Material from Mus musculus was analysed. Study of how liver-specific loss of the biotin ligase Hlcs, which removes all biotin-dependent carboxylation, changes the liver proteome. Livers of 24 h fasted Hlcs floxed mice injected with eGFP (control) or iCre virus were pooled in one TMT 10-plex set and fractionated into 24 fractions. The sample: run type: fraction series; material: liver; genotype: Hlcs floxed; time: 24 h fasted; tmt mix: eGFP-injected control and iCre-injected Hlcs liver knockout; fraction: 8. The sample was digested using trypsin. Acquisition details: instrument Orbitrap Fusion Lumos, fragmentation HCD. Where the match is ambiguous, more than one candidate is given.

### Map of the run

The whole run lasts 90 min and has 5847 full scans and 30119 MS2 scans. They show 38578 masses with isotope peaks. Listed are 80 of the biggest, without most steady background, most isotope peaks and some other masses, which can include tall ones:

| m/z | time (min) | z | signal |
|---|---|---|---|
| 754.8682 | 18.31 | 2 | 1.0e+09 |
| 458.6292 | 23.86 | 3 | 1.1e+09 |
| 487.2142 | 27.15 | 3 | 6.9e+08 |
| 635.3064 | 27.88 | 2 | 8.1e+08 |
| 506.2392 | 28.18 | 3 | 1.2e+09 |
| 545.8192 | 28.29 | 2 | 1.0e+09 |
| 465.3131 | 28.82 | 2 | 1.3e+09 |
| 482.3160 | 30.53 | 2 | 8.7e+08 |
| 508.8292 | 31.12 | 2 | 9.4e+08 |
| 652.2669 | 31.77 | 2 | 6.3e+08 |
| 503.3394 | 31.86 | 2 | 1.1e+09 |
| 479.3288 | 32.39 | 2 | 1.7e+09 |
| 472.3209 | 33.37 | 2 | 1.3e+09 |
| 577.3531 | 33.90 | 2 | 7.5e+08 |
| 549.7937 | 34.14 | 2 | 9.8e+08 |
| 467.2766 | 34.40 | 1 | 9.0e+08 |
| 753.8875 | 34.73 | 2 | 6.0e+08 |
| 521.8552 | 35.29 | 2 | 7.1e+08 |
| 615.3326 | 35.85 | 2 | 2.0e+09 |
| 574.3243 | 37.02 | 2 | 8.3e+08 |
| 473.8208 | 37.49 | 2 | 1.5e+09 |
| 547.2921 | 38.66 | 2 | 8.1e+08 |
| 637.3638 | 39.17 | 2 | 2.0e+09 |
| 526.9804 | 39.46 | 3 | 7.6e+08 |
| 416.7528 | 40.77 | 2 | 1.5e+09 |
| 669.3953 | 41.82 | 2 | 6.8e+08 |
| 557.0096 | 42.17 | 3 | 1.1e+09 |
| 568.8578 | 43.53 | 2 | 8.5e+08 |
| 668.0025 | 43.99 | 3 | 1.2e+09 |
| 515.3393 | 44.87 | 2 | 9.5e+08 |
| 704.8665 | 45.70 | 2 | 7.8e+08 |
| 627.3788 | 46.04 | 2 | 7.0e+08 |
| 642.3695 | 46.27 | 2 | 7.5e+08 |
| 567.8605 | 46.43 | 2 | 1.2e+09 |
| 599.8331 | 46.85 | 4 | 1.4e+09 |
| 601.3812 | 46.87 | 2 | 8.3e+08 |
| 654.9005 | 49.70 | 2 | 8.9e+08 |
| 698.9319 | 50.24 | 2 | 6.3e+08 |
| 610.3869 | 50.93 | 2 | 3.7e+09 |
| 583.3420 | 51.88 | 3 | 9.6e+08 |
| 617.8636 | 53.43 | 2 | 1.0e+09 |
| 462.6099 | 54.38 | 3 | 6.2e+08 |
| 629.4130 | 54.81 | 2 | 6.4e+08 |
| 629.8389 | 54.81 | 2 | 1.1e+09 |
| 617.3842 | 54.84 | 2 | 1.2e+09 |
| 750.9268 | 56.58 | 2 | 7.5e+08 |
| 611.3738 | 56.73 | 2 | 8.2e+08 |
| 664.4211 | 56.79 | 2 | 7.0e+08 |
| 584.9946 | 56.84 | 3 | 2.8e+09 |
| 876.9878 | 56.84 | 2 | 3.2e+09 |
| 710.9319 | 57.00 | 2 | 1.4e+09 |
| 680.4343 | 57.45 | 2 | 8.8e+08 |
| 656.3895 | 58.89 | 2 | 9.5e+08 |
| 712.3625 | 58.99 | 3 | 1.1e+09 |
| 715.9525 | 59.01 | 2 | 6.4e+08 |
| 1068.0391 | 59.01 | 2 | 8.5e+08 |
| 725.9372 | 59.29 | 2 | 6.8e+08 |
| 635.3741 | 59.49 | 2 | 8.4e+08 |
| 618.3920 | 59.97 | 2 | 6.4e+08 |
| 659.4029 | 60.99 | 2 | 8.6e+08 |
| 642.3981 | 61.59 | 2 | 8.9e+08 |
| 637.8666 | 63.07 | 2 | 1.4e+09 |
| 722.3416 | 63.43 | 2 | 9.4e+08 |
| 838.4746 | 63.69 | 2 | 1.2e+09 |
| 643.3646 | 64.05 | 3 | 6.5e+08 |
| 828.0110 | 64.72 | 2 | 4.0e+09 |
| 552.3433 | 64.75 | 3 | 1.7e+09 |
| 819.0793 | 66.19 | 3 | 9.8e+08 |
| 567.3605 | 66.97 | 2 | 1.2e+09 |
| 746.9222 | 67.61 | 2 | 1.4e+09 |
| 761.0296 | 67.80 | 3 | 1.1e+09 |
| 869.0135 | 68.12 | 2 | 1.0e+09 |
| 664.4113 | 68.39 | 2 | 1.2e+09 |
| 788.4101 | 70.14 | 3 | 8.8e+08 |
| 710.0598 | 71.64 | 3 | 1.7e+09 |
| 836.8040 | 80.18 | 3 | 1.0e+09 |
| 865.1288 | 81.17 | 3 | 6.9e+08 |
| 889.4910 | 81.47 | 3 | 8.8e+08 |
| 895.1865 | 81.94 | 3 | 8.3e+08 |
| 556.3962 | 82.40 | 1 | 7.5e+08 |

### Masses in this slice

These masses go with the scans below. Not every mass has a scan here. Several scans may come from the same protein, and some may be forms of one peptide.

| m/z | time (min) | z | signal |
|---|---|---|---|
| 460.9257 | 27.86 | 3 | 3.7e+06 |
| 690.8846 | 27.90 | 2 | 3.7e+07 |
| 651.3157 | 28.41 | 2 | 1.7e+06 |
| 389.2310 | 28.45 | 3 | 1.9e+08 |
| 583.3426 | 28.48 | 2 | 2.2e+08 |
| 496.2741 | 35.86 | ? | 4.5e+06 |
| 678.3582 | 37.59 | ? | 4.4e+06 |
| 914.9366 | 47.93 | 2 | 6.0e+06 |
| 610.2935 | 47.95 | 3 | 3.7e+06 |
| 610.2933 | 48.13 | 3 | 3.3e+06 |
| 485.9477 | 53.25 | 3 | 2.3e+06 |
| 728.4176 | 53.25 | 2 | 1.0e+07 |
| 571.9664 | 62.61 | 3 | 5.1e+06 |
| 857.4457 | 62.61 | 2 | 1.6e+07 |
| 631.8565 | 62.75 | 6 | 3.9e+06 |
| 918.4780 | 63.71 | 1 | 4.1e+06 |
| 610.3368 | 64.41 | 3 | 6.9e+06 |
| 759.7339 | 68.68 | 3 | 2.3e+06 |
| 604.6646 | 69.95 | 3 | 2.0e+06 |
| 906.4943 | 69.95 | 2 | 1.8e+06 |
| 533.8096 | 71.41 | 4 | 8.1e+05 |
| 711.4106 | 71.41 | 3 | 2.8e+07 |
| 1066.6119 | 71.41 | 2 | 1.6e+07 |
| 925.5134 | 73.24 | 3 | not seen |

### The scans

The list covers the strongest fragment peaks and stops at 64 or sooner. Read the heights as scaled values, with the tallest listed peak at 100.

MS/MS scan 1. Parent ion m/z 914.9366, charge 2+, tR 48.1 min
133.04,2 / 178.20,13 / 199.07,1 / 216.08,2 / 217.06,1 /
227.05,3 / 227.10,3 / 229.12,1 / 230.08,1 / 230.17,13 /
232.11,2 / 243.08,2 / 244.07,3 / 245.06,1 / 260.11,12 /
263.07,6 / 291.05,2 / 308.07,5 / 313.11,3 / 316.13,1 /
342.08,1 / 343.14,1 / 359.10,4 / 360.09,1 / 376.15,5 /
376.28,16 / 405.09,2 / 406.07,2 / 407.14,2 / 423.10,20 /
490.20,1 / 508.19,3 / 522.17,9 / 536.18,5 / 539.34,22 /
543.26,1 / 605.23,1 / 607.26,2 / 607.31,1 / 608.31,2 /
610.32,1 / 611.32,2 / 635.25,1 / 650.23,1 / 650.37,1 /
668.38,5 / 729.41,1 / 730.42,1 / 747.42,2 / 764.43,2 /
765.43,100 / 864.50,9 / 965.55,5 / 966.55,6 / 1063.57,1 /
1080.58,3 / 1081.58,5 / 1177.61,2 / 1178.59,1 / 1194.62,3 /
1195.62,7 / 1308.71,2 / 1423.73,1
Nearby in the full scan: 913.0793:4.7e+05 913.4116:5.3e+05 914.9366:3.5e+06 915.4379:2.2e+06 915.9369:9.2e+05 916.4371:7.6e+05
Ion assignments:
| m/z | ion |
|---|---|
| 376.28 | y1 +K[TMT6plex] |
| 539.34 | y2 +Y |
| 668.38 | y3 +E |
| 765.43 | y4 +P |
| 864.50 | y5 +V |
| 965.55 | y6 +T |
| 1080.58 | y7 +D |
| 1194.62 | y8 +N |
| 260.11 | b2 +VC[Carbamidomethyl] |
| 407.14 | b3 +M[Oxidation] |
| 522.17 | b4 +D |
| 635.25 | b5 +L |
| 650.37 | y3-H2O |
| 747.42 | y4-H2O |
| 343.14 | b3-CH4SO |
| 232.11 | a2 |
| 607.26 | a5 |
| 227.10 | internal PE |
| 229.12 | internal DL |
| 230.08 | internal ND |
| 263.07 | internal M[Oxidation]D |
| 308.07 | internal C[Carbamidomethyl]M[Oxidation] |
| 376.15 | internal M[Oxidation]DL |
| 423.10 | internal C[Carbamidomethyl]M[Oxidation]D |
| 490.20 | internal M[Oxidation]DLN |
| 536.18 | internal C[Carbamidomethyl]M[Oxidation]DL |
| 133.04 | imm. C(cam) |
| 230.17 | intact tag |
Rank 1: VC[Carbamidomethyl]M[Oxidation]DLNDTVPEYK[TMT6plex], probability 99%
From: Guanine deaminase (Gda, Q9R111)

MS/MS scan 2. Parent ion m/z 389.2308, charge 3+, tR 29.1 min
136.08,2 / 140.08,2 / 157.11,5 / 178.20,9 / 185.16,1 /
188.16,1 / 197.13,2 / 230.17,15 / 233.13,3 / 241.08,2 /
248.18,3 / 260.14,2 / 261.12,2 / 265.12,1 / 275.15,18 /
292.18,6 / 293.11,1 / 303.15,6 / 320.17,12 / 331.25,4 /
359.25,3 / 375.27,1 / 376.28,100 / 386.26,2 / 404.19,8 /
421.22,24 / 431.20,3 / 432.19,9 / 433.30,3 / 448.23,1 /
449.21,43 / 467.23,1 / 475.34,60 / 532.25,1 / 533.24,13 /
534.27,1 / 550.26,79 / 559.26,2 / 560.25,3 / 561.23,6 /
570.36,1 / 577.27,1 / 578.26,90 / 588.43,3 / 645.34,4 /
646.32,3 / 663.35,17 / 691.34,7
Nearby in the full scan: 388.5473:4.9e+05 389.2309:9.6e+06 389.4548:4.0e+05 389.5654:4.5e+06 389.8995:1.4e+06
Ion assignments:
| m/z | ion |
|---|---|
| 376.28 | y1 +K[TMT6plex] |
| 475.34 | y2 +V |
| 588.43 | y3 +I |
| 320.17 | b2 +RY |
| 449.21 | b3 +E |
| 578.26 | b4 +E |
| 691.34 | b5 +I |
| 359.25 | y1-NH3 |
| 303.15 | b2-NH3 |
| 431.20 | b3-H2O |
| 432.19 | b3-NH3 |
| 560.25 | b4-H2O |
| 561.23 | b4-NH3 |
| 292.18 | a2 |
| 421.22 | a3 |
| 550.26 | a4 |
| 663.35 | a5 |
| 265.12 | internal YE-CO |
| 293.11 | internal YE |
| 136.08 | imm. Y |
| 230.17 | intact tag |
Rank 1: RYEEIVK[TMT6plex], probability 99%
From: Elongation factor 1-alpha 1 (Eef1a1, P10126)

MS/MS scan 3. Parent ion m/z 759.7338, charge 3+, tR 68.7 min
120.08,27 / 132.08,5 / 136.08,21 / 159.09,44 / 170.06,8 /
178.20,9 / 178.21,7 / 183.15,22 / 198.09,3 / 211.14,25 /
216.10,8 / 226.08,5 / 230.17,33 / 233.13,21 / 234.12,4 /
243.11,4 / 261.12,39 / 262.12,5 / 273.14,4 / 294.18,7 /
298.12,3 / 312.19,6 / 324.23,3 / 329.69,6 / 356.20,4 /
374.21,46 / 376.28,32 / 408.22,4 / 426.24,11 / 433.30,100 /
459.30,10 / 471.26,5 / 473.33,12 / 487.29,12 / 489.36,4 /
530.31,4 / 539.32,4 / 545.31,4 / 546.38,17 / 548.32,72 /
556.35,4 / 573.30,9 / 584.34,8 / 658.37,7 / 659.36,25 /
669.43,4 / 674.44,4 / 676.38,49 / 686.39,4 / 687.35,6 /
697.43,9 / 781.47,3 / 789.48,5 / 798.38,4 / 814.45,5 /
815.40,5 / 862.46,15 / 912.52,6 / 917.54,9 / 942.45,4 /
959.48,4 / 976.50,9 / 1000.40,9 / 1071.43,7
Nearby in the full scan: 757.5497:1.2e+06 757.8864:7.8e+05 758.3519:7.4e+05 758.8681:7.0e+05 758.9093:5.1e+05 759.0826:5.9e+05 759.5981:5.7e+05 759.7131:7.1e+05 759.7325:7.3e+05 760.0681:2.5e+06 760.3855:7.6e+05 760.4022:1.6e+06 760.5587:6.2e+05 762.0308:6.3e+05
Ion assignments:
| m/z | ion |
|---|---|
| 376.28 | y1 +K[TMT6plex] |
| 433.30 | y2 +G |
| 548.32 | y3 +D |
| 676.38 | y4 +Q |
| 862.46 | y5 +W |
| 976.50 | y6 +N |
| 211.14 | b2 +IP |
| 374.21 | b3 +Y |
| 487.29 | b4 +L |
| 584.34 | b5 +P |
| 697.43 | b6 +I |
| 912.52 | b8 +TN |
| 530.31 | y3-H2O |
| 658.37 | y4-H2O |
| 659.36 | y4-NH3 |
| 329.69 | y4-H2O++ |
| 959.48 | y6-NH3 |
| 356.20 | b3-H2O |
| 183.15 | a2 |
| 459.30 | a4 |
| 556.35 | a5 |
| 669.43 | a6 |
| 198.09 | internal TN-H2O |
| 216.10 | internal TN |
| 233.13 | internal PY-CO |
| 234.12 | internal NF-CO |
| 243.11 | internal NQ |
| 261.12 | internal PY |
| 262.12 | internal NF |
| 294.18 | internal PIT-H2O |
| 312.19 | internal PIT |
| 324.23 | internal LPI |
| 426.24 | internal PITN |
| 471.26 | internal PYLP |
| 573.30 | internal PITNF |
| 687.35 | internal PITNFN |
| 120.08 | imm. F |
| 136.08 | imm. Y |
| 159.09 | imm. W |
| 230.17 | intact tag |
Rank 1: IPYLPITNFNQNWQDGK[TMT6plex], probability 99%
From: Filamin-B (Flnb, Q80X90)

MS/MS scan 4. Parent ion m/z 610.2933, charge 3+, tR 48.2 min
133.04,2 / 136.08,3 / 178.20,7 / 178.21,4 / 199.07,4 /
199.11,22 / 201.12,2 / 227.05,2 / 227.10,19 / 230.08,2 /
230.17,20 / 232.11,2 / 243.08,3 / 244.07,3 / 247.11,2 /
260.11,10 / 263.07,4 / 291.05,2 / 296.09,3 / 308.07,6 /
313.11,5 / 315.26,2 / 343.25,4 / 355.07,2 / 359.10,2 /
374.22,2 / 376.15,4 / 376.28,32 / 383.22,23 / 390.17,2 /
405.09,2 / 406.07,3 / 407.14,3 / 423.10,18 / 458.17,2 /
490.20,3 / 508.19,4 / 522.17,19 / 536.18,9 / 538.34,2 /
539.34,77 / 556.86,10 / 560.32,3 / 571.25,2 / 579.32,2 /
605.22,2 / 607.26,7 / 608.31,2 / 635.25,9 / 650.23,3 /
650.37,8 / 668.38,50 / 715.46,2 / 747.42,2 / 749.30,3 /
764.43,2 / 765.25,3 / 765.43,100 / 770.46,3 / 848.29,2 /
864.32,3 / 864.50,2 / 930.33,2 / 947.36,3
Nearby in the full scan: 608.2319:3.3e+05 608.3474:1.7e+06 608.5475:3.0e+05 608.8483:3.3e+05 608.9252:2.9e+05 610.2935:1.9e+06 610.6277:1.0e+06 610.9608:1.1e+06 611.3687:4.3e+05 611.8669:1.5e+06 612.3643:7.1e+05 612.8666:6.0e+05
Same neutral mass as scan 1, at another charge and at about the same time. The peaks in common include scan 1's b3, b4, b5, y1, y2, y3, y4 and y5.
Ion assignments:
| m/z | ion |
|---|---|
| 376.28 | y1 +K[TMT6plex] |
| 539.34 | y2 +Y |
| 668.38 | y3 +E |
| 765.43 | y4 +P |
| 383.22 | y4++ |
| 864.50 | y5 +V |
| 260.11 | b2 +VC[Carbamidomethyl] |
| 407.14 | b3 +M[Oxidation] |
| 522.17 | b4 +D |
| 635.25 | b5 +L |
| 749.30 | b6 +N |
| 864.32 | b7 +D |
| 650.37 | y3-H2O |
| 747.42 | y4-H2O |
| 374.22 | y4-H2O++ |
| 458.17 | b4-CH4SO |
| 571.25 | b5-CH4SO |
| 947.36 | b8-H2O |
| 232.11 | a2 |
| 607.26 | a5 |
| 199.11 | internal PE-CO |
| 201.12 | internal TV |
| 227.10 | internal PE |
| 230.08 | internal ND |
| 263.07 | internal M[Oxidation]D |
| 308.07 | internal C[Carbamidomethyl]M[Oxidation] |
| 376.15 | internal M[Oxidation]DL |
| 390.17 | internal PEY |
| 423.10 | internal C[Carbamidomethyl]M[Oxidation]D |
| 490.20 | internal M[Oxidation]DLN |
| 536.18 | internal C[Carbamidomethyl]M[Oxidation]DL |
| 133.04 | imm. C(cam) |
| 136.08 | imm. Y |
| 230.17 | intact tag |
Rank 1: VC[Carbamidomethyl]M[Oxidation]DLNDTVPEYK[TMT6plex], probability 99%
From: Guanine deaminase (Gda, Q9R111)

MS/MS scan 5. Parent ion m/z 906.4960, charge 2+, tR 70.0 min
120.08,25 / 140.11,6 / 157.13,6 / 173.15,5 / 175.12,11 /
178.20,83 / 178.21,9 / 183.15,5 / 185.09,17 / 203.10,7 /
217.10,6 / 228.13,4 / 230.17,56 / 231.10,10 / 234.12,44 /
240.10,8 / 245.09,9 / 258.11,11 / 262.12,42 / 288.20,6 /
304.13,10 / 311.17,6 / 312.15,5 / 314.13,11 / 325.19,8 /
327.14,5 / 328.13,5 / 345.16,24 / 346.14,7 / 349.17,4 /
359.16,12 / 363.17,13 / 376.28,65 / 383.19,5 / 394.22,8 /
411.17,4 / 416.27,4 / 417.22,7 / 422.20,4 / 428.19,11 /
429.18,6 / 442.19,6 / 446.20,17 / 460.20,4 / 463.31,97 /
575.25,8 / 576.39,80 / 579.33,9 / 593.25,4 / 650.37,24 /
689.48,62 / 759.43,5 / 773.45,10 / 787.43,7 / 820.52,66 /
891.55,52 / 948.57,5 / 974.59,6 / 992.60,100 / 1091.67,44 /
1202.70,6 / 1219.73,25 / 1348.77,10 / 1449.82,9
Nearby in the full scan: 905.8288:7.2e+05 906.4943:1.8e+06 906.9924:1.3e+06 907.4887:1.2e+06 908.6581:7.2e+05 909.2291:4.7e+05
Ion assignments:
| m/z | ion |
|---|---|
| 376.28 | y1 +K[TMT6plex] |
| 463.31 | y2 +S |
| 576.39 | y3 +L |
| 689.48 | y4 +L |
| 820.52 | y5 +M |
| 891.55 | y6 +A |
| 992.60 | y7 +T |
| 1091.67 | y8 +V |
| 1219.73 | y9 +Q |
| 1348.77 | y10 +E |
| 1449.82 | y11 +T |
| 262.12 | b2 +NF |
| 363.17 | b3 +T |
| 593.25 | b5 +TE |
| 974.59 | y7-H2O |
| 1202.70 | y9-NH3 |
| 245.09 | b2-NH3 |
| 345.16 | b3-H2O |
| 346.14 | b3-NH3 |
| 446.20 | b4-H2O |
| 575.25 | b5-H2O |
| 234.12 | a2 |
| 185.09 | internal TT-H2O |
| 203.10 | internal TT |
| 228.13 | internal QV |
| 231.10 | internal TE |
| 240.10 | internal EQ-H2O |
| 258.11 | internal EQ |
| 304.13 | internal TAM |
| 359.16 | internal TEQ |
| 417.22 | internal TAML |
| 460.20 | internal TTEQ |
| 120.08 | imm. F |
| 230.17 | intact tag |
Rank 1: NFTTEQVTAMLLSK[TMT6plex], probability 99%
From: Heat shock 70 kDa protein 4 (Hspa4, Q61316)

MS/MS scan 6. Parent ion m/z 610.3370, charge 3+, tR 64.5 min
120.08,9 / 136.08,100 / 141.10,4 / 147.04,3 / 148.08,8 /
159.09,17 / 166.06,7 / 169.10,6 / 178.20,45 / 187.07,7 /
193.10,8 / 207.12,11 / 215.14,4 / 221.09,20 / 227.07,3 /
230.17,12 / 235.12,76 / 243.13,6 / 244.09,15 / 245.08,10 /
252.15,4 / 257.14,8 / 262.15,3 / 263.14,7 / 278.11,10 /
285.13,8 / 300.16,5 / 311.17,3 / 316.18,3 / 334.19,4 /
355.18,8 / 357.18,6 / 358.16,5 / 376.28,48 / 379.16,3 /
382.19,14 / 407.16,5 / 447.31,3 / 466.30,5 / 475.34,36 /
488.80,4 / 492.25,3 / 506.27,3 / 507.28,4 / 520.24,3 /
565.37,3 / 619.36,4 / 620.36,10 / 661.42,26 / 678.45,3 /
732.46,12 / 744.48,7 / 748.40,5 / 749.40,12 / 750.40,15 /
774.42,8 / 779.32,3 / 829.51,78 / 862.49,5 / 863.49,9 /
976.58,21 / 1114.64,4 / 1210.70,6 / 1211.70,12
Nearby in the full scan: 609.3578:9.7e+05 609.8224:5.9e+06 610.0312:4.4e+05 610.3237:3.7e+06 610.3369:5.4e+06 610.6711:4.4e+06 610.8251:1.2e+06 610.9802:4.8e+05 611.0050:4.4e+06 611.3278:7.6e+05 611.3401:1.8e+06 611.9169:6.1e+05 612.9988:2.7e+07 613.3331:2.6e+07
Ion assignments:
| m/z | ion |
|---|---|
| 376.28 | y1 +K[TMT6plex] |
| 475.34 | y2 +V |
| 661.42 | y3 +W |
| 732.46 | y4 +A |
| 829.51 | y5 +P |
| 976.58 | y6 +F |
| 488.80 | y6++ |
| 1210.70 | y8 +PH |
| 221.09 | b2 +YG |
| 278.11 | b3 +G |
| 407.16 | b4 +E |
| 520.24 | b5 +L |
| 193.10 | a2 |
| 379.16 | a4 |
| 492.25 | a5 |
| 141.10 | internal PA-CO |
| 169.10 | internal PA |
| 187.07 | internal GE |
| 207.12 | internal PH-CO |
| 215.14 | internal EL-CO |
| 235.12 | internal PH |
| 243.13 | internal EL |
| 244.09 | internal GGE |
| 257.14 | internal HF-CO |
| 285.13 | internal HF |
| 300.16 | internal GEL |
| 334.19 | internal VPH |
| 355.18 | internal PAW |
| 357.18 | internal GGEL |
| 382.19 | internal PHF |
| 120.08 | imm. F |
| 136.08 | imm. Y |
| 159.09 | imm. W |
| 230.17 | intact tag |
Rank 1: YGGELVPHFPAWVK[TMT6plex], probability 99%
From: Filamin-B (Flnb, Q80X90)

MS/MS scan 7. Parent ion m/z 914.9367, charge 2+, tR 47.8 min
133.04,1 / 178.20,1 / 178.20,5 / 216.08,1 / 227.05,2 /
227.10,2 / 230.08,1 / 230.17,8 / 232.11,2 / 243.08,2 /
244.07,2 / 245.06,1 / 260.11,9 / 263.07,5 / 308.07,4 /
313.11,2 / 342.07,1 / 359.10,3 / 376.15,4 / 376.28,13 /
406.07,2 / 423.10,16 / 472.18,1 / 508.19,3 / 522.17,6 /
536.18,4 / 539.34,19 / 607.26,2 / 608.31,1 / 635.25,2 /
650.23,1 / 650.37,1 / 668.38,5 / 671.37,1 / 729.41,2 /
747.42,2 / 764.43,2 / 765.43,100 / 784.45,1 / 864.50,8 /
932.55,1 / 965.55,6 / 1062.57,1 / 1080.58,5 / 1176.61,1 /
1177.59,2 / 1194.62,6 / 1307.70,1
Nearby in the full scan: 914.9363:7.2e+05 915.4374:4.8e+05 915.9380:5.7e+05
Same precursor as scan 1 and at about the same time. The peaks in common include that scan's y1, y2, y3, y4, y5, y6, y7 and y8.
Ion assignments:
| m/z | ion |
|---|---|
| 376.28 | y1 +K[TMT6plex] |
| 539.34 | y2 +Y |
| 668.38 | y3 +E |
| 765.43 | y4 +P |
| 864.50 | y5 +V |
| 965.55 | y6 +T |
| 1080.58 | y7 +D |
| 1194.62 | y8 +N |
| 1307.70 | y9 +L |
| 260.11 | b2 +VC[Carbamidomethyl] |
| 522.17 | b4 +M[Oxidation]D |
| 635.25 | b5 +L |
| 650.37 | y3-H2O |
| 747.42 | y4-H2O |
| 1062.57 | y7-H2O |
| 1176.61 | y8-H2O |
| 1177.59 | y8-NH3 |
| 232.11 | a2 |
| 607.26 | a5 |
| 227.10 | internal PE |
| 230.08 | internal ND |
| 263.07 | internal M[Oxidation]D |
| 308.07 | internal C[Carbamidomethyl]M[Oxidation] |
| 376.15 | internal M[Oxidation]DL |
| 423.10 | internal C[Carbamidomethyl]M[Oxidation]D |
| 536.18 | internal C[Carbamidomethyl]M[Oxidation]DL |
| 133.04 | imm. C(cam) |
| 230.17 | intact tag |
Rank 1: VC[Carbamidomethyl]M[Oxidation]DLNDTVPEYK[TMT6plex], probability 99%
From: Guanine deaminase (Gda, Q9R111)

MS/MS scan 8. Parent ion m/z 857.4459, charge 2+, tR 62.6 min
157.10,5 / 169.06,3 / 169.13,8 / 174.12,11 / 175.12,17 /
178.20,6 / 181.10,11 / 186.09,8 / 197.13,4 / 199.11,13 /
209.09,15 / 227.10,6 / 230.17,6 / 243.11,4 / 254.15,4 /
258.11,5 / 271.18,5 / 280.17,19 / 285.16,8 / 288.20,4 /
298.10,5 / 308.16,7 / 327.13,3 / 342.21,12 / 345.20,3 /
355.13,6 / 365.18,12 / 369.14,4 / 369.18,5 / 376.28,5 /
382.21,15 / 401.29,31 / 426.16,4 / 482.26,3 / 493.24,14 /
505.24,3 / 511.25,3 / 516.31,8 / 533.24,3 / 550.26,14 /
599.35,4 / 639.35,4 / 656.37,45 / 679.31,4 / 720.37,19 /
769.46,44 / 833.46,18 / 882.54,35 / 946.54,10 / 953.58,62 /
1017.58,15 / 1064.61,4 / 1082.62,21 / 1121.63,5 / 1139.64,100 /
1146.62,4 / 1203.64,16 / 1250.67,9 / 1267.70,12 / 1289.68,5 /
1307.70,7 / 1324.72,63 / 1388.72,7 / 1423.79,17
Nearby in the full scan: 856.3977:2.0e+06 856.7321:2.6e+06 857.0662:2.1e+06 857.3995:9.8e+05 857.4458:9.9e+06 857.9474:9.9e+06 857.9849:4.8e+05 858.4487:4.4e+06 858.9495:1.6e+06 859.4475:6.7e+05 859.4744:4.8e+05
Ion assignments:
| m/z | ion |
|---|---|
| 175.12 | y1 +R |
| 288.20 | y2 +L |
| 401.29 | y3 +L |
| 516.31 | y4 +D |
| 720.37 | y6 +GM[Oxidation] |
| 833.46 | y7 +L |
| 946.54 | y8 +L |
| 1017.58 | y9 +A |
| 1146.62 | y10 +E |
| 1203.64 | y11 +G |
| 1388.72 | y13 +GQ |
| 227.10 | b2 +EP |
| 511.25 | b5 +VGQ |
| 271.18 | y2-NH3 |
| 599.35 | y5-CH4SO |
| 656.37 | y6-CH4SO |
| 769.46 | y7-CH4SO |
| 882.54 | y8-CH4SO |
| 953.58 | y9-CH4SO |
| 1082.62 | y10-CH4SO |
| 1139.64 | y11-CH4SO |
| 1267.70 | y12-CH4SO |
| 1324.72 | y13-CH4SO |
| 1423.79 | y14-CH4SO |
| 209.09 | b2-H2O |
| 308.16 | b3-H2O |
| 365.18 | b4-H2O |
| 493.24 | b5-H2O |
| 550.26 | b6-H2O |
| 679.31 | b7-H2O |
| 199.11 | a2 |
| 243.11 | internal GQG |
| 254.15 | internal PVG |
| 258.11 | internal GEA |
| 285.16 | internal VGQ |
| 382.21 | internal PVGQ |
Rank 1: EPVGQGEALLGM[Oxidation]DLLR, probability 99%
From: Secernin-2 (Scrn2, Q8VCA8)

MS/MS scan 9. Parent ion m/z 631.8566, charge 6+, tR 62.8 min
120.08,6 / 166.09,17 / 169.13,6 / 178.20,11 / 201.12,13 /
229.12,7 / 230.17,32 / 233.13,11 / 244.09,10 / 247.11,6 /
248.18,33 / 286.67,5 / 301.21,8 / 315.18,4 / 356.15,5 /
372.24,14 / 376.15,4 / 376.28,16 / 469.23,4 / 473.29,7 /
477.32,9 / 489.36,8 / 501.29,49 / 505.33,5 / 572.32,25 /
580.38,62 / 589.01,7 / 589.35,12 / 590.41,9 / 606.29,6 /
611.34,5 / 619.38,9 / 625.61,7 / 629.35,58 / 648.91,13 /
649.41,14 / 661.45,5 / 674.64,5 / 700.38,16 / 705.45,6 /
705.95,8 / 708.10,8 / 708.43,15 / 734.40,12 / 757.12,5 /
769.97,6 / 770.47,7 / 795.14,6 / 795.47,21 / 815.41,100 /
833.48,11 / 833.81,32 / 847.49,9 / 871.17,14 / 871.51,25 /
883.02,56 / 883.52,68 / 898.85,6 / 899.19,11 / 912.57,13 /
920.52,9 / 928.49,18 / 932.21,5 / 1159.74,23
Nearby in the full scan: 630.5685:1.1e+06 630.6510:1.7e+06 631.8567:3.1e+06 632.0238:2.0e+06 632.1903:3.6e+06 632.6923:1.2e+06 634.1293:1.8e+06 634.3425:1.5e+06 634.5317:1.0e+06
Ion assignments:
| m/z | ion |
|---|---|
| 833.48 | y13++ |
| 301.21 | b1 +[TMT6plex]-A |
| 372.24 | b2 +A |
| 501.29 | b3 +E |
| 572.32 | b4 +A |
| 629.35 | b5 +G |
| 700.38 | b6 +A |
| 815.41 | b7 +D |
| 928.49 | b8 +L |
| 611.34 | b5-H2O |
| 473.29 | a3 |
| 244.09 | internal GAD |
| 356.15 | internal PEE |
| 376.15 | internal M[Oxidation]LD |
| 469.23 | internal PEEL |
| 606.29 | internal PEELH |
| 619.38 | internal NFK[TMT6plex] |
| 734.40 | internal DNFK[TMT6plex] |
| 120.08 | imm. F |
| 230.17 | intact tag |
Rank 1: [TMT6plex]-AAEAGADLVM[Oxidation]LDNFK[TMT6plex]PEELHPTAATLK[TMT6plex]AR isolated at M+3, probability 85%
From: Nicotinate-nucleotide pyrophosphorylase [carboxylating] (Qprt, Q91X91)

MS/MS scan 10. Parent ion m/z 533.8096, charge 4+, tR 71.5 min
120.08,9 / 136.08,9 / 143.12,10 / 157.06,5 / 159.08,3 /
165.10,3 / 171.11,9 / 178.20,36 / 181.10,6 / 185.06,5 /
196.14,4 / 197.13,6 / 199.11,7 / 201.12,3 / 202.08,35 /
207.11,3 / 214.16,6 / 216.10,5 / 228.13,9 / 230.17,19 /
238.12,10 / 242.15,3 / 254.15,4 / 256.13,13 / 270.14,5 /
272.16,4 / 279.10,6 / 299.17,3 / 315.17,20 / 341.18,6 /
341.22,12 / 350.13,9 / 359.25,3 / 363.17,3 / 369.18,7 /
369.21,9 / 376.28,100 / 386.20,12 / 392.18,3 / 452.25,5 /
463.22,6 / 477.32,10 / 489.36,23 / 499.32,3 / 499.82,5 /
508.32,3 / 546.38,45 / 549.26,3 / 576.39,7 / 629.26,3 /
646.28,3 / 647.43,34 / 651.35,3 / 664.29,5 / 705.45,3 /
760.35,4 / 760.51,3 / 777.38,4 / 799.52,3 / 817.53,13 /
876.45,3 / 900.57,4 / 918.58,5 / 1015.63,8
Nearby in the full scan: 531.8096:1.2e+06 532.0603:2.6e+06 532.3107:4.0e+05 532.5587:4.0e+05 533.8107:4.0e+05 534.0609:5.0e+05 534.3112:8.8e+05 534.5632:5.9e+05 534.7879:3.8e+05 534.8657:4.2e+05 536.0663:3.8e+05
Ion assignments:
| m/z | ion |
|---|---|
| 376.28 | y1 +K[TMT6plex] |
| 489.36 | y2 +I |
| 546.38 | y3 +G |
| 647.43 | y4 +T |
| 760.51 | y5 +L |
| 817.53 | y6 +G |
| 918.58 | y7 +T |
| 1015.63 | y8 +P |
| 508.32 | y8++ |
| 202.08 | b2 +SN |
| 315.17 | b3 +L |
| 386.20 | b4 +A |
| 549.26 | b5 +Y |
| 664.29 | b6 +D |
| 777.38 | b7 +I |
| 876.45 | b8 +V |
| 359.25 | y1-NH3 |
| 799.52 | y6-H2O |
| 900.57 | y7-H2O |
| 499.32 | y8-H2O++ |
| 185.06 | b2-NH3 |
| 369.18 | b4-NH3 |
| 646.28 | b6-H2O |
| 760.35 | b7-NH3 |
| 143.12 | internal GL-CO |
| 159.08 | internal TG |
| 171.11 | internal GL |
| 181.10 | internal PT-H2O |
| 199.11 | internal PT |
| 214.16 | internal QL-CO |
| 228.13 | internal NL |
| 238.12 | internal PTG-H2O |
| 242.15 | internal QL |
| 254.15 | internal TGL-H2O |
| 256.13 | internal PTG |
| 272.16 | internal TGL |
| 279.10 | internal YD |
| 299.17 | internal NLA |
| 341.22 | internal IVQ |
| 350.13 | internal AYD |
| 369.21 | internal LPTG |
| 392.18 | internal YDI |
| 463.22 | internal LAYD |
| 136.08 | imm. Y |
| 230.17 | intact tag |
Rank 1: SNLAYDIVQLPTGLTGIK[TMT6plex], probability 99%
From: Heat shock 70 kDa protein 4 (Hspa4, Q61316)

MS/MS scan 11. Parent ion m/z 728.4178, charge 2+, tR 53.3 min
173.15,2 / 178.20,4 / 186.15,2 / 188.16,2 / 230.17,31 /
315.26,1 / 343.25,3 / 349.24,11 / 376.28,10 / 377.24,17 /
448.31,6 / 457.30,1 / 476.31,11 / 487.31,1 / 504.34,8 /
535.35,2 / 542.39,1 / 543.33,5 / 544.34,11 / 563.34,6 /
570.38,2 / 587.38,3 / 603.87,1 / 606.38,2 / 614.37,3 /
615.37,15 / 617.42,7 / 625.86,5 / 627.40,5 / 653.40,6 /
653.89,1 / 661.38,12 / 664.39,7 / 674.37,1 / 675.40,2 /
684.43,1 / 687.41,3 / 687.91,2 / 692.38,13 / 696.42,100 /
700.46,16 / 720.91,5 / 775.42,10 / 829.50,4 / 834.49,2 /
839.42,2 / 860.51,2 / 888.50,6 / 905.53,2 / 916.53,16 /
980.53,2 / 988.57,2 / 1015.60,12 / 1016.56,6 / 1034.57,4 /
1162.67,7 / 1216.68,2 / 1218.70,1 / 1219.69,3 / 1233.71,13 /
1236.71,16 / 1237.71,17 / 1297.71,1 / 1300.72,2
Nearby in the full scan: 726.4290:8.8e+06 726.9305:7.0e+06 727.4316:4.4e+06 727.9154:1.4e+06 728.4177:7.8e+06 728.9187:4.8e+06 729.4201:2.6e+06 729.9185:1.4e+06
Ion assignments:
| m/z | ion |
|---|---|
| 376.28 | y1 +K[TMT6plex] |
| 504.34 | y2 +Q |
| 617.42 | y3 +L |
| 980.53 | y6 +SEM[Oxidation] |
| 377.24 | b1 +[TMT6plex]-F |
| 476.31 | b2 +V |
| 563.34 | b3 +S |
| 692.38 | b4 +E |
| 839.42 | b5 +M[Oxidation] |
| 487.31 | y2-NH3 |
| 700.46 | y4-CH4SO |
| 829.50 | y5-CH4SO |
| 916.53 | y6-CH4SO |
| 1015.60 | y7-CH4SO |
| 674.37 | b4-H2O |
| 775.42 | b5-CH4SO |
| 888.50 | b6-CH4SO |
| 1016.56 | b7-CH4SO |
| 349.24 | a1 |
| 448.31 | a2 |
| 535.35 | a3 |
| 664.39 | a4 |
| 696.42 | p-CH4SO++ |
| 230.17 | intact tag |
Rank 1: [TMT6plex]-FVSEM[Oxidation]LQK[TMT6plex], probability 99%
From: Guanine deaminase (Gda, Q9R111)

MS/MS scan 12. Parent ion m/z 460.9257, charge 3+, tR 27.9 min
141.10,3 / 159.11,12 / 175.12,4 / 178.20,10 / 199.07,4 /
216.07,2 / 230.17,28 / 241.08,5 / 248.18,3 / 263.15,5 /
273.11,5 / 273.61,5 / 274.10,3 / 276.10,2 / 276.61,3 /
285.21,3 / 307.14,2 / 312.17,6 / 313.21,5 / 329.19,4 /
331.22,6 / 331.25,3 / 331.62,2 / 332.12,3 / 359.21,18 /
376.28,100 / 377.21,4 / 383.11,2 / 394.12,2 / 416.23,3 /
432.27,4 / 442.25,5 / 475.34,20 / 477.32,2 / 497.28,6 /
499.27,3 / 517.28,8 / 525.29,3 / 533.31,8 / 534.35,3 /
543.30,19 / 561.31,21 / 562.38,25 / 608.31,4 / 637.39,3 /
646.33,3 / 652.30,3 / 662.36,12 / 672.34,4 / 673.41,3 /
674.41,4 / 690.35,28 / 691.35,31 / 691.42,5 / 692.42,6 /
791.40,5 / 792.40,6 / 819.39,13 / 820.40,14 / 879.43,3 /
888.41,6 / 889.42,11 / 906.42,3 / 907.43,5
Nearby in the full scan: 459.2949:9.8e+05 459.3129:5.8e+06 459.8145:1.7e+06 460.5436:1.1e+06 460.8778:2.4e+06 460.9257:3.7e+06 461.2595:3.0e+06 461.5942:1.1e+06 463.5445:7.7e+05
Ion assignments:
| m/z | ion |
|---|---|
| 376.28 | y1 +K[TMT6plex] |
| 475.34 | y2 +V |
| 562.38 | y3 +S |
| 691.42 | y4 +E |
| 359.21 | b1 +[TMT6plex]-E |
| 561.31 | b3 +TT |
| 690.35 | b4 +E |
| 819.39 | b5 +E |
| 906.42 | b6 +S |
| 673.41 | y4-H2O |
| 442.25 | b2-H2O |
| 543.30 | b3-H2O |
| 672.34 | b4-H2O |
| 888.41 | b6-H2O |
| 331.22 | a1 |
| 432.27 | a2 |
| 533.31 | a3 |
| 662.36 | a4 |
| 791.40 | a5 |
| 230.17 | intact tag |
Rank 1: [TMT6plex]-ETTEESVK[TMT6plex], probability 99%
From: Guanine deaminase (Gda, Q9R111)

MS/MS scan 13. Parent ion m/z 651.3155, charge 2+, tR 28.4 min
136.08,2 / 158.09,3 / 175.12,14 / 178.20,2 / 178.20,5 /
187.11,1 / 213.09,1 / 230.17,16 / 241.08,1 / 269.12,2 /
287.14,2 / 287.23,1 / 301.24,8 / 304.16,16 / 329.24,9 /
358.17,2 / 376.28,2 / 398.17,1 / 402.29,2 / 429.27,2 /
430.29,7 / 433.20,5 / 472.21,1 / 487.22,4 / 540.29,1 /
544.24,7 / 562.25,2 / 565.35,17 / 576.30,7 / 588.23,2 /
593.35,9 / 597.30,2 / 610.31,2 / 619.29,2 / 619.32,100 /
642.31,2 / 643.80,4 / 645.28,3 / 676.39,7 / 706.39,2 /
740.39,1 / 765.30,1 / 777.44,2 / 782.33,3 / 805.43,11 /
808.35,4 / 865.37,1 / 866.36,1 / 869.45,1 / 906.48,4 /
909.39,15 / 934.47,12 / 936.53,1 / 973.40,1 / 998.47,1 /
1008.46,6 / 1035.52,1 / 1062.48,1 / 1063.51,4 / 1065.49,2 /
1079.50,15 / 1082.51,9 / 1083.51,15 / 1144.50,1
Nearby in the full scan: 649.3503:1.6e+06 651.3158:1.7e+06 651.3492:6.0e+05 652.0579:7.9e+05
Ion assignments:
| m/z | ion |
|---|---|
| 175.12 | y1 +R |
| 304.16 | y2 +E |
| 433.20 | y3 +E |
| 562.25 | y4 +E |
| 973.40 | y7 +TYM[Oxidation] |
| 329.24 | b1 +[TMT6plex]-V |
| 430.29 | b2 +T |
| 593.35 | b3 +Y |
| 740.39 | b4 +M[Oxidation] |
| 998.47 | b6 +EE |
| 158.09 | y1-NH3 |
| 287.14 | y2-NH3 |
| 544.24 | y4-H2O |
| 645.28 | y5-CH4SO |
| 808.35 | y6-CH4SO |
| 909.39 | y7-CH4SO |
| 676.39 | b4-CH4SO |
| 805.43 | b5-CH4SO |
| 934.47 | b6-CH4SO |
| 1063.51 | b7-CH4SO |
| 301.24 | a1 |
| 402.29 | a2 |
| 565.35 | a3 |
| 619.32 | p-CH4SO++ |
| 642.31 | p-H2O++ |
| 136.08 | imm. Y |
| 230.17 | intact tag |
Rank 1: [TMT6plex]-VTYM[Oxidation]EEER, probability 99%
From: Heat shock 70 kDa protein 4 (Hspa4, Q61316)

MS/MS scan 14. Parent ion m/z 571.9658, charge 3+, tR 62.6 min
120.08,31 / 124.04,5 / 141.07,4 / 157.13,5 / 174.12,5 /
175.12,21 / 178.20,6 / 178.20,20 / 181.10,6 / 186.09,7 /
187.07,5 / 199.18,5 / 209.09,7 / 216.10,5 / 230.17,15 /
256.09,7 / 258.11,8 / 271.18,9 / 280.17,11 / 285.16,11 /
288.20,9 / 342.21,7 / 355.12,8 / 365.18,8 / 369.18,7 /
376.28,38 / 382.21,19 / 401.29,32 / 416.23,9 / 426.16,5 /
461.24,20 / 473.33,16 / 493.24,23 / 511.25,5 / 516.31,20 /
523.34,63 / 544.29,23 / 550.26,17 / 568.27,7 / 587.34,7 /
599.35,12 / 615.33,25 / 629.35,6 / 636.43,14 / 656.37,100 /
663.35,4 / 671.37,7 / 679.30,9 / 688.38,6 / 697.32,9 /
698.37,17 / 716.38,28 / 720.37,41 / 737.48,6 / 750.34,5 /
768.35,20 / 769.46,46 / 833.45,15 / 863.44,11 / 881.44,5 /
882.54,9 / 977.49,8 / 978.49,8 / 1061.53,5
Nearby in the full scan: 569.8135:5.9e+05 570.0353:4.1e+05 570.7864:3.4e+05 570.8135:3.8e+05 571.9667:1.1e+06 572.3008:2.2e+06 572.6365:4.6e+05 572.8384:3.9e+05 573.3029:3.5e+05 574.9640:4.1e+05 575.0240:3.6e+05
The same neutral mass as scan 8, in a different charge state and at about the same time. Recurring here: that scan's b5, y1, y2, y3, y4, y6 and y7.
Ion assignments:
| m/z | ion |
|---|---|
| 175.12 | y1 +R |
| 288.20 | y2 +L |
| 401.29 | y3 +L |
| 516.31 | y4 +D |
| 663.35 | y5 +M[Oxidation] |
| 720.37 | y6 +G |
| 833.45 | y7 +L |
| 511.25 | b5 |
| 568.27 | b6 +G |
| 697.32 | b7 +E |
| 768.35 | b8 +A |
| 881.44 | b9 +L |
| 271.18 | y2-NH3 |
| 599.35 | y5-CH4SO |
| 656.37 | y6-CH4SO |
| 769.46 | y7-CH4SO |
| 882.54 | y8-CH4SO |
| 209.09 | b2-H2O |
| 365.18 | b4-H2O |
| 493.24 | b5-H2O |
| 550.26 | b6-H2O |
| 679.30 | b7-H2O |
| 750.34 | b8-H2O |
| 977.49 | b10-NH3 |
| 258.11 | internal GEA |
| 285.16 | internal VGQ |
| 382.21 | internal PVGQ |
| 978.49 | b10-NH3 iso1 |
Rank 1: EPVGQGEALLGM[Oxidation]DLLR, probability 99%
From: Secernin-2 (Scrn2, Q8VCA8)

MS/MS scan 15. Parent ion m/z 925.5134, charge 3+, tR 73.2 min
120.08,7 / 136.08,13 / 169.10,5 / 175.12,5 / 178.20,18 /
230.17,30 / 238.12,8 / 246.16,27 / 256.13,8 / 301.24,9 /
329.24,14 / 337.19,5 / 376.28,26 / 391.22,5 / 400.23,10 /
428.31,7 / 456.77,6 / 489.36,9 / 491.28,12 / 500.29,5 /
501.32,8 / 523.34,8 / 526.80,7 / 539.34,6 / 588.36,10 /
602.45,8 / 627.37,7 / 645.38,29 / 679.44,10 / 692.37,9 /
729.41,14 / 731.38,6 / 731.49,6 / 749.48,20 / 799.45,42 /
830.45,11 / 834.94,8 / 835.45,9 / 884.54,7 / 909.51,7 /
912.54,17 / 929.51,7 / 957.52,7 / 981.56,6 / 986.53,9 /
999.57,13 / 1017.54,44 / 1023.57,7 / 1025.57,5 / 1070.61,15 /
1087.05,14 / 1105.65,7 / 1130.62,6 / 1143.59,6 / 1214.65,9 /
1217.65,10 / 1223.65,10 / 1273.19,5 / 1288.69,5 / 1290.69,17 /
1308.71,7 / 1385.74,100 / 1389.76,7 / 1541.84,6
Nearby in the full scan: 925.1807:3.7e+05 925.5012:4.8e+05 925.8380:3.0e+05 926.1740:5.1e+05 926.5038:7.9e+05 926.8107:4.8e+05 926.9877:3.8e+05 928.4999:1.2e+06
Ion assignments:
| m/z | ion |
|---|---|
| 175.12 | y1 +R |
| 246.16 | y2 +A |
| 692.37 | y6 |
| 1017.54 | y9 +PVE |
| 1130.62 | y10 +L |
| 1217.65 | y11 +S |
| 1288.69 | y12 +A |
| 1385.74 | y13 +P |
| 1541.84 | y15 +GV |
| 329.24 | b1 +[TMT6plex]-V |
| 501.32 | b3 +TA |
| 588.36 | b4 +S |
| 645.38 | b5 +G |
| 799.45 | b7 +PG |
| 912.54 | b8 +L |
| 999.57 | b9 +S |
| 1070.61 | b10 +A |
| 1290.69 | b12 +YG |
| 1389.76 | b13 +V |
| 627.37 | b5-H2O |
| 981.56 | b9-H2O |
| 301.24 | a1 |
| 884.54 | a8 |
| 169.10 | internal PA |
| 238.12 | internal PAS-H2O |
| 256.13 | internal PAS |
| 120.08 | imm. F |
| 136.08 | imm. Y |
| 230.17 | intact tag |
Rank 1: [TMT6plex]-VTASGPGLSAYGVPASLPVEFAIDAR, probability 90%
From: Filamin-B (Flnb, Q80X90)

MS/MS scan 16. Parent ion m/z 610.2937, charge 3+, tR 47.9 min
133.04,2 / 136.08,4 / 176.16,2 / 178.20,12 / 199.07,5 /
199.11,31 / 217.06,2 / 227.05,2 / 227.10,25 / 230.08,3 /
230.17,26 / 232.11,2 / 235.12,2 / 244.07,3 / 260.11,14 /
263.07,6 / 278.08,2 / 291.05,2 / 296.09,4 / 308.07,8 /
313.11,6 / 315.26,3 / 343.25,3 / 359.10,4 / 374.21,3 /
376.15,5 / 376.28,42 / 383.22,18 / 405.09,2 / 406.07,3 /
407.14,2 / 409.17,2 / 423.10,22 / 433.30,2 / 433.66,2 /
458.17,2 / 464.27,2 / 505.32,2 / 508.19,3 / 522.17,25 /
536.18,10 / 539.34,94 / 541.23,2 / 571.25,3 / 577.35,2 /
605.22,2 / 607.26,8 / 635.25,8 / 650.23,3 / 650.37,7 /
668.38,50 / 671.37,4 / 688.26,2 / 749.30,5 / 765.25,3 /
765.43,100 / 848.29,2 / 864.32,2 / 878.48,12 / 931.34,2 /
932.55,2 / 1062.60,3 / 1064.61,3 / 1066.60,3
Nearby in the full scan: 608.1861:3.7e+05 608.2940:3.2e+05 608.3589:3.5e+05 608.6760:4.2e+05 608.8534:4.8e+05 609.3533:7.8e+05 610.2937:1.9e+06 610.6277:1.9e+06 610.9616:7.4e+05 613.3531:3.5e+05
Same neutral mass as scan 7, at another charge and at about the same time. Shared peaks include that scan's b2, b4, b5, y1, y2, y3 and y4.
Ion assignments:
| m/z | ion |
|---|---|
| 376.28 | y1 +K[TMT6plex] |
| 539.34 | y2 +Y |
| 668.38 | y3 +E |
| 765.43 | y4 +P |
| 383.22 | y4++ |
| 260.11 | b2 +VC[Carbamidomethyl] |
| 407.14 | b3 +M[Oxidation] |
| 522.17 | b4 +D |
| 635.25 | b5 +L |
| 749.30 | b6 +N |
| 864.32 | b7 +D |
| 650.37 | y3-H2O |
| 374.21 | y4-H2O++ |
| 458.17 | b4-CH4SO |
| 571.25 | b5-CH4SO |
| 232.11 | a2 |
| 607.26 | a5 |
| 199.11 | internal PE-CO |
| 227.10 | internal PE |
| 230.08 | internal ND |
| 263.07 | internal M[Oxidation]D |
| 308.07 | internal C[Carbamidomethyl]M[Oxidation] |
| 376.15 | internal M[Oxidation]DL |
| 423.10 | internal C[Carbamidomethyl]M[Oxidation]D |
| 536.18 | internal C[Carbamidomethyl]M[Oxidation]DL |
| 133.04 | imm. C(cam) |
| 136.08 | imm. Y |
| 230.17 | intact tag |
Rank 1: VC[Carbamidomethyl]M[Oxidation]DLNDTVPEYK[TMT6plex], probability 99%
From: Guanine deaminase (Gda, Q9R111)

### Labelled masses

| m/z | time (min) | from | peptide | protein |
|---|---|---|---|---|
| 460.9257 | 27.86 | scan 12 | [TMT6plex]-ETTEESVK[TMT6plex] | Gda |
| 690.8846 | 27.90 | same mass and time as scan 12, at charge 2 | [TMT6plex]-ETTEESVK[TMT6plex] | Gda |
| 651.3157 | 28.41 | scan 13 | [TMT6plex]-VTYM[Oxidation]EEER | Hspa4 |
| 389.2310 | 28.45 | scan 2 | RYEEIVK[TMT6plex] | Eef1a1 |
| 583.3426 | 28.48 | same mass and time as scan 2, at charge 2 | RYEEIVK[TMT6plex] | Eef1a1 |
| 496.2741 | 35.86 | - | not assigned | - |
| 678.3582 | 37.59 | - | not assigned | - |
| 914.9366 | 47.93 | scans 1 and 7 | VC[Carbamidomethyl]M[Oxidation]DLNDTVPEYK[TMT6plex] | Gda |
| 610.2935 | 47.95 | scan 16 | VC[Carbamidomethyl]M[Oxidation]DLNDTVPEYK[TMT6plex] | Gda |
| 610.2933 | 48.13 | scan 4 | VC[Carbamidomethyl]M[Oxidation]DLNDTVPEYK[TMT6plex] | Gda |
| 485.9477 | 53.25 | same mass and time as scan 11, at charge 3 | [TMT6plex]-FVSEM[Oxidation]LQK[TMT6plex] | Gda |
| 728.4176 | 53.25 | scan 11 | [TMT6plex]-FVSEM[Oxidation]LQK[TMT6plex] | Gda |
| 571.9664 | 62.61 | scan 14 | EPVGQGEALLGM[Oxidation]DLLR | Scrn2 |
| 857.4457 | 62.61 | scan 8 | EPVGQGEALLGM[Oxidation]DLLR | Scrn2 |
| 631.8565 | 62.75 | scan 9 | [TMT6plex]-AAEAGADLVM[Oxidation]LDNFK[TMT6plex]PEELHPTAATLK[TMT6plex]AR isolated at M+3 | Qprt |
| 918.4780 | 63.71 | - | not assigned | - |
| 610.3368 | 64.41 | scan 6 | YGGELVPHFPAWVK[TMT6plex] | Flnb |
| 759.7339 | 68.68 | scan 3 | IPYLPITNFNQNWQDGK[TMT6plex] | Flnb |
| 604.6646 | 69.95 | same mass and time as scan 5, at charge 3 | NFTTEQVTAMLLSK[TMT6plex] | Hspa4 |
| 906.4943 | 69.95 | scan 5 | NFTTEQVTAMLLSK[TMT6plex] | Hspa4 |
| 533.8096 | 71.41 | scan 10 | SNLAYDIVQLPTGLTGIK[TMT6plex] | Hspa4 |
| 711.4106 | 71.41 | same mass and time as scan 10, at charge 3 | SNLAYDIVQLPTGLTGIK[TMT6plex] | Hspa4 |
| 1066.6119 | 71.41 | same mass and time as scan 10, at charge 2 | SNLAYDIVQLPTGLTGIK[TMT6plex] | Hspa4 |
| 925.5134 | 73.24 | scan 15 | [TMT6plex]-VTASGPGLSAYGVPASLPVEFAIDAR | Flnb |

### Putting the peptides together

- Scans 1, 4, 7, 11, 12 and 16: 3 peptides of Guanine deaminase (Gda, Q9R111). These scans cover residues 169-189 and 194-201 of its 454 residues.
- Scans 3, 6 and 15: 3 peptides of Filamin-B (Flnb, Q80X90). These scans cover residues 153-169, 1208-1221 and 1520-1545 of its 2602 residues.
- Scans 5, 10 and 13: 3 peptides of Heat shock 70 kDa protein 4 (Hspa4, Q61316). These scans cover residues 85-124 of its 841 residues.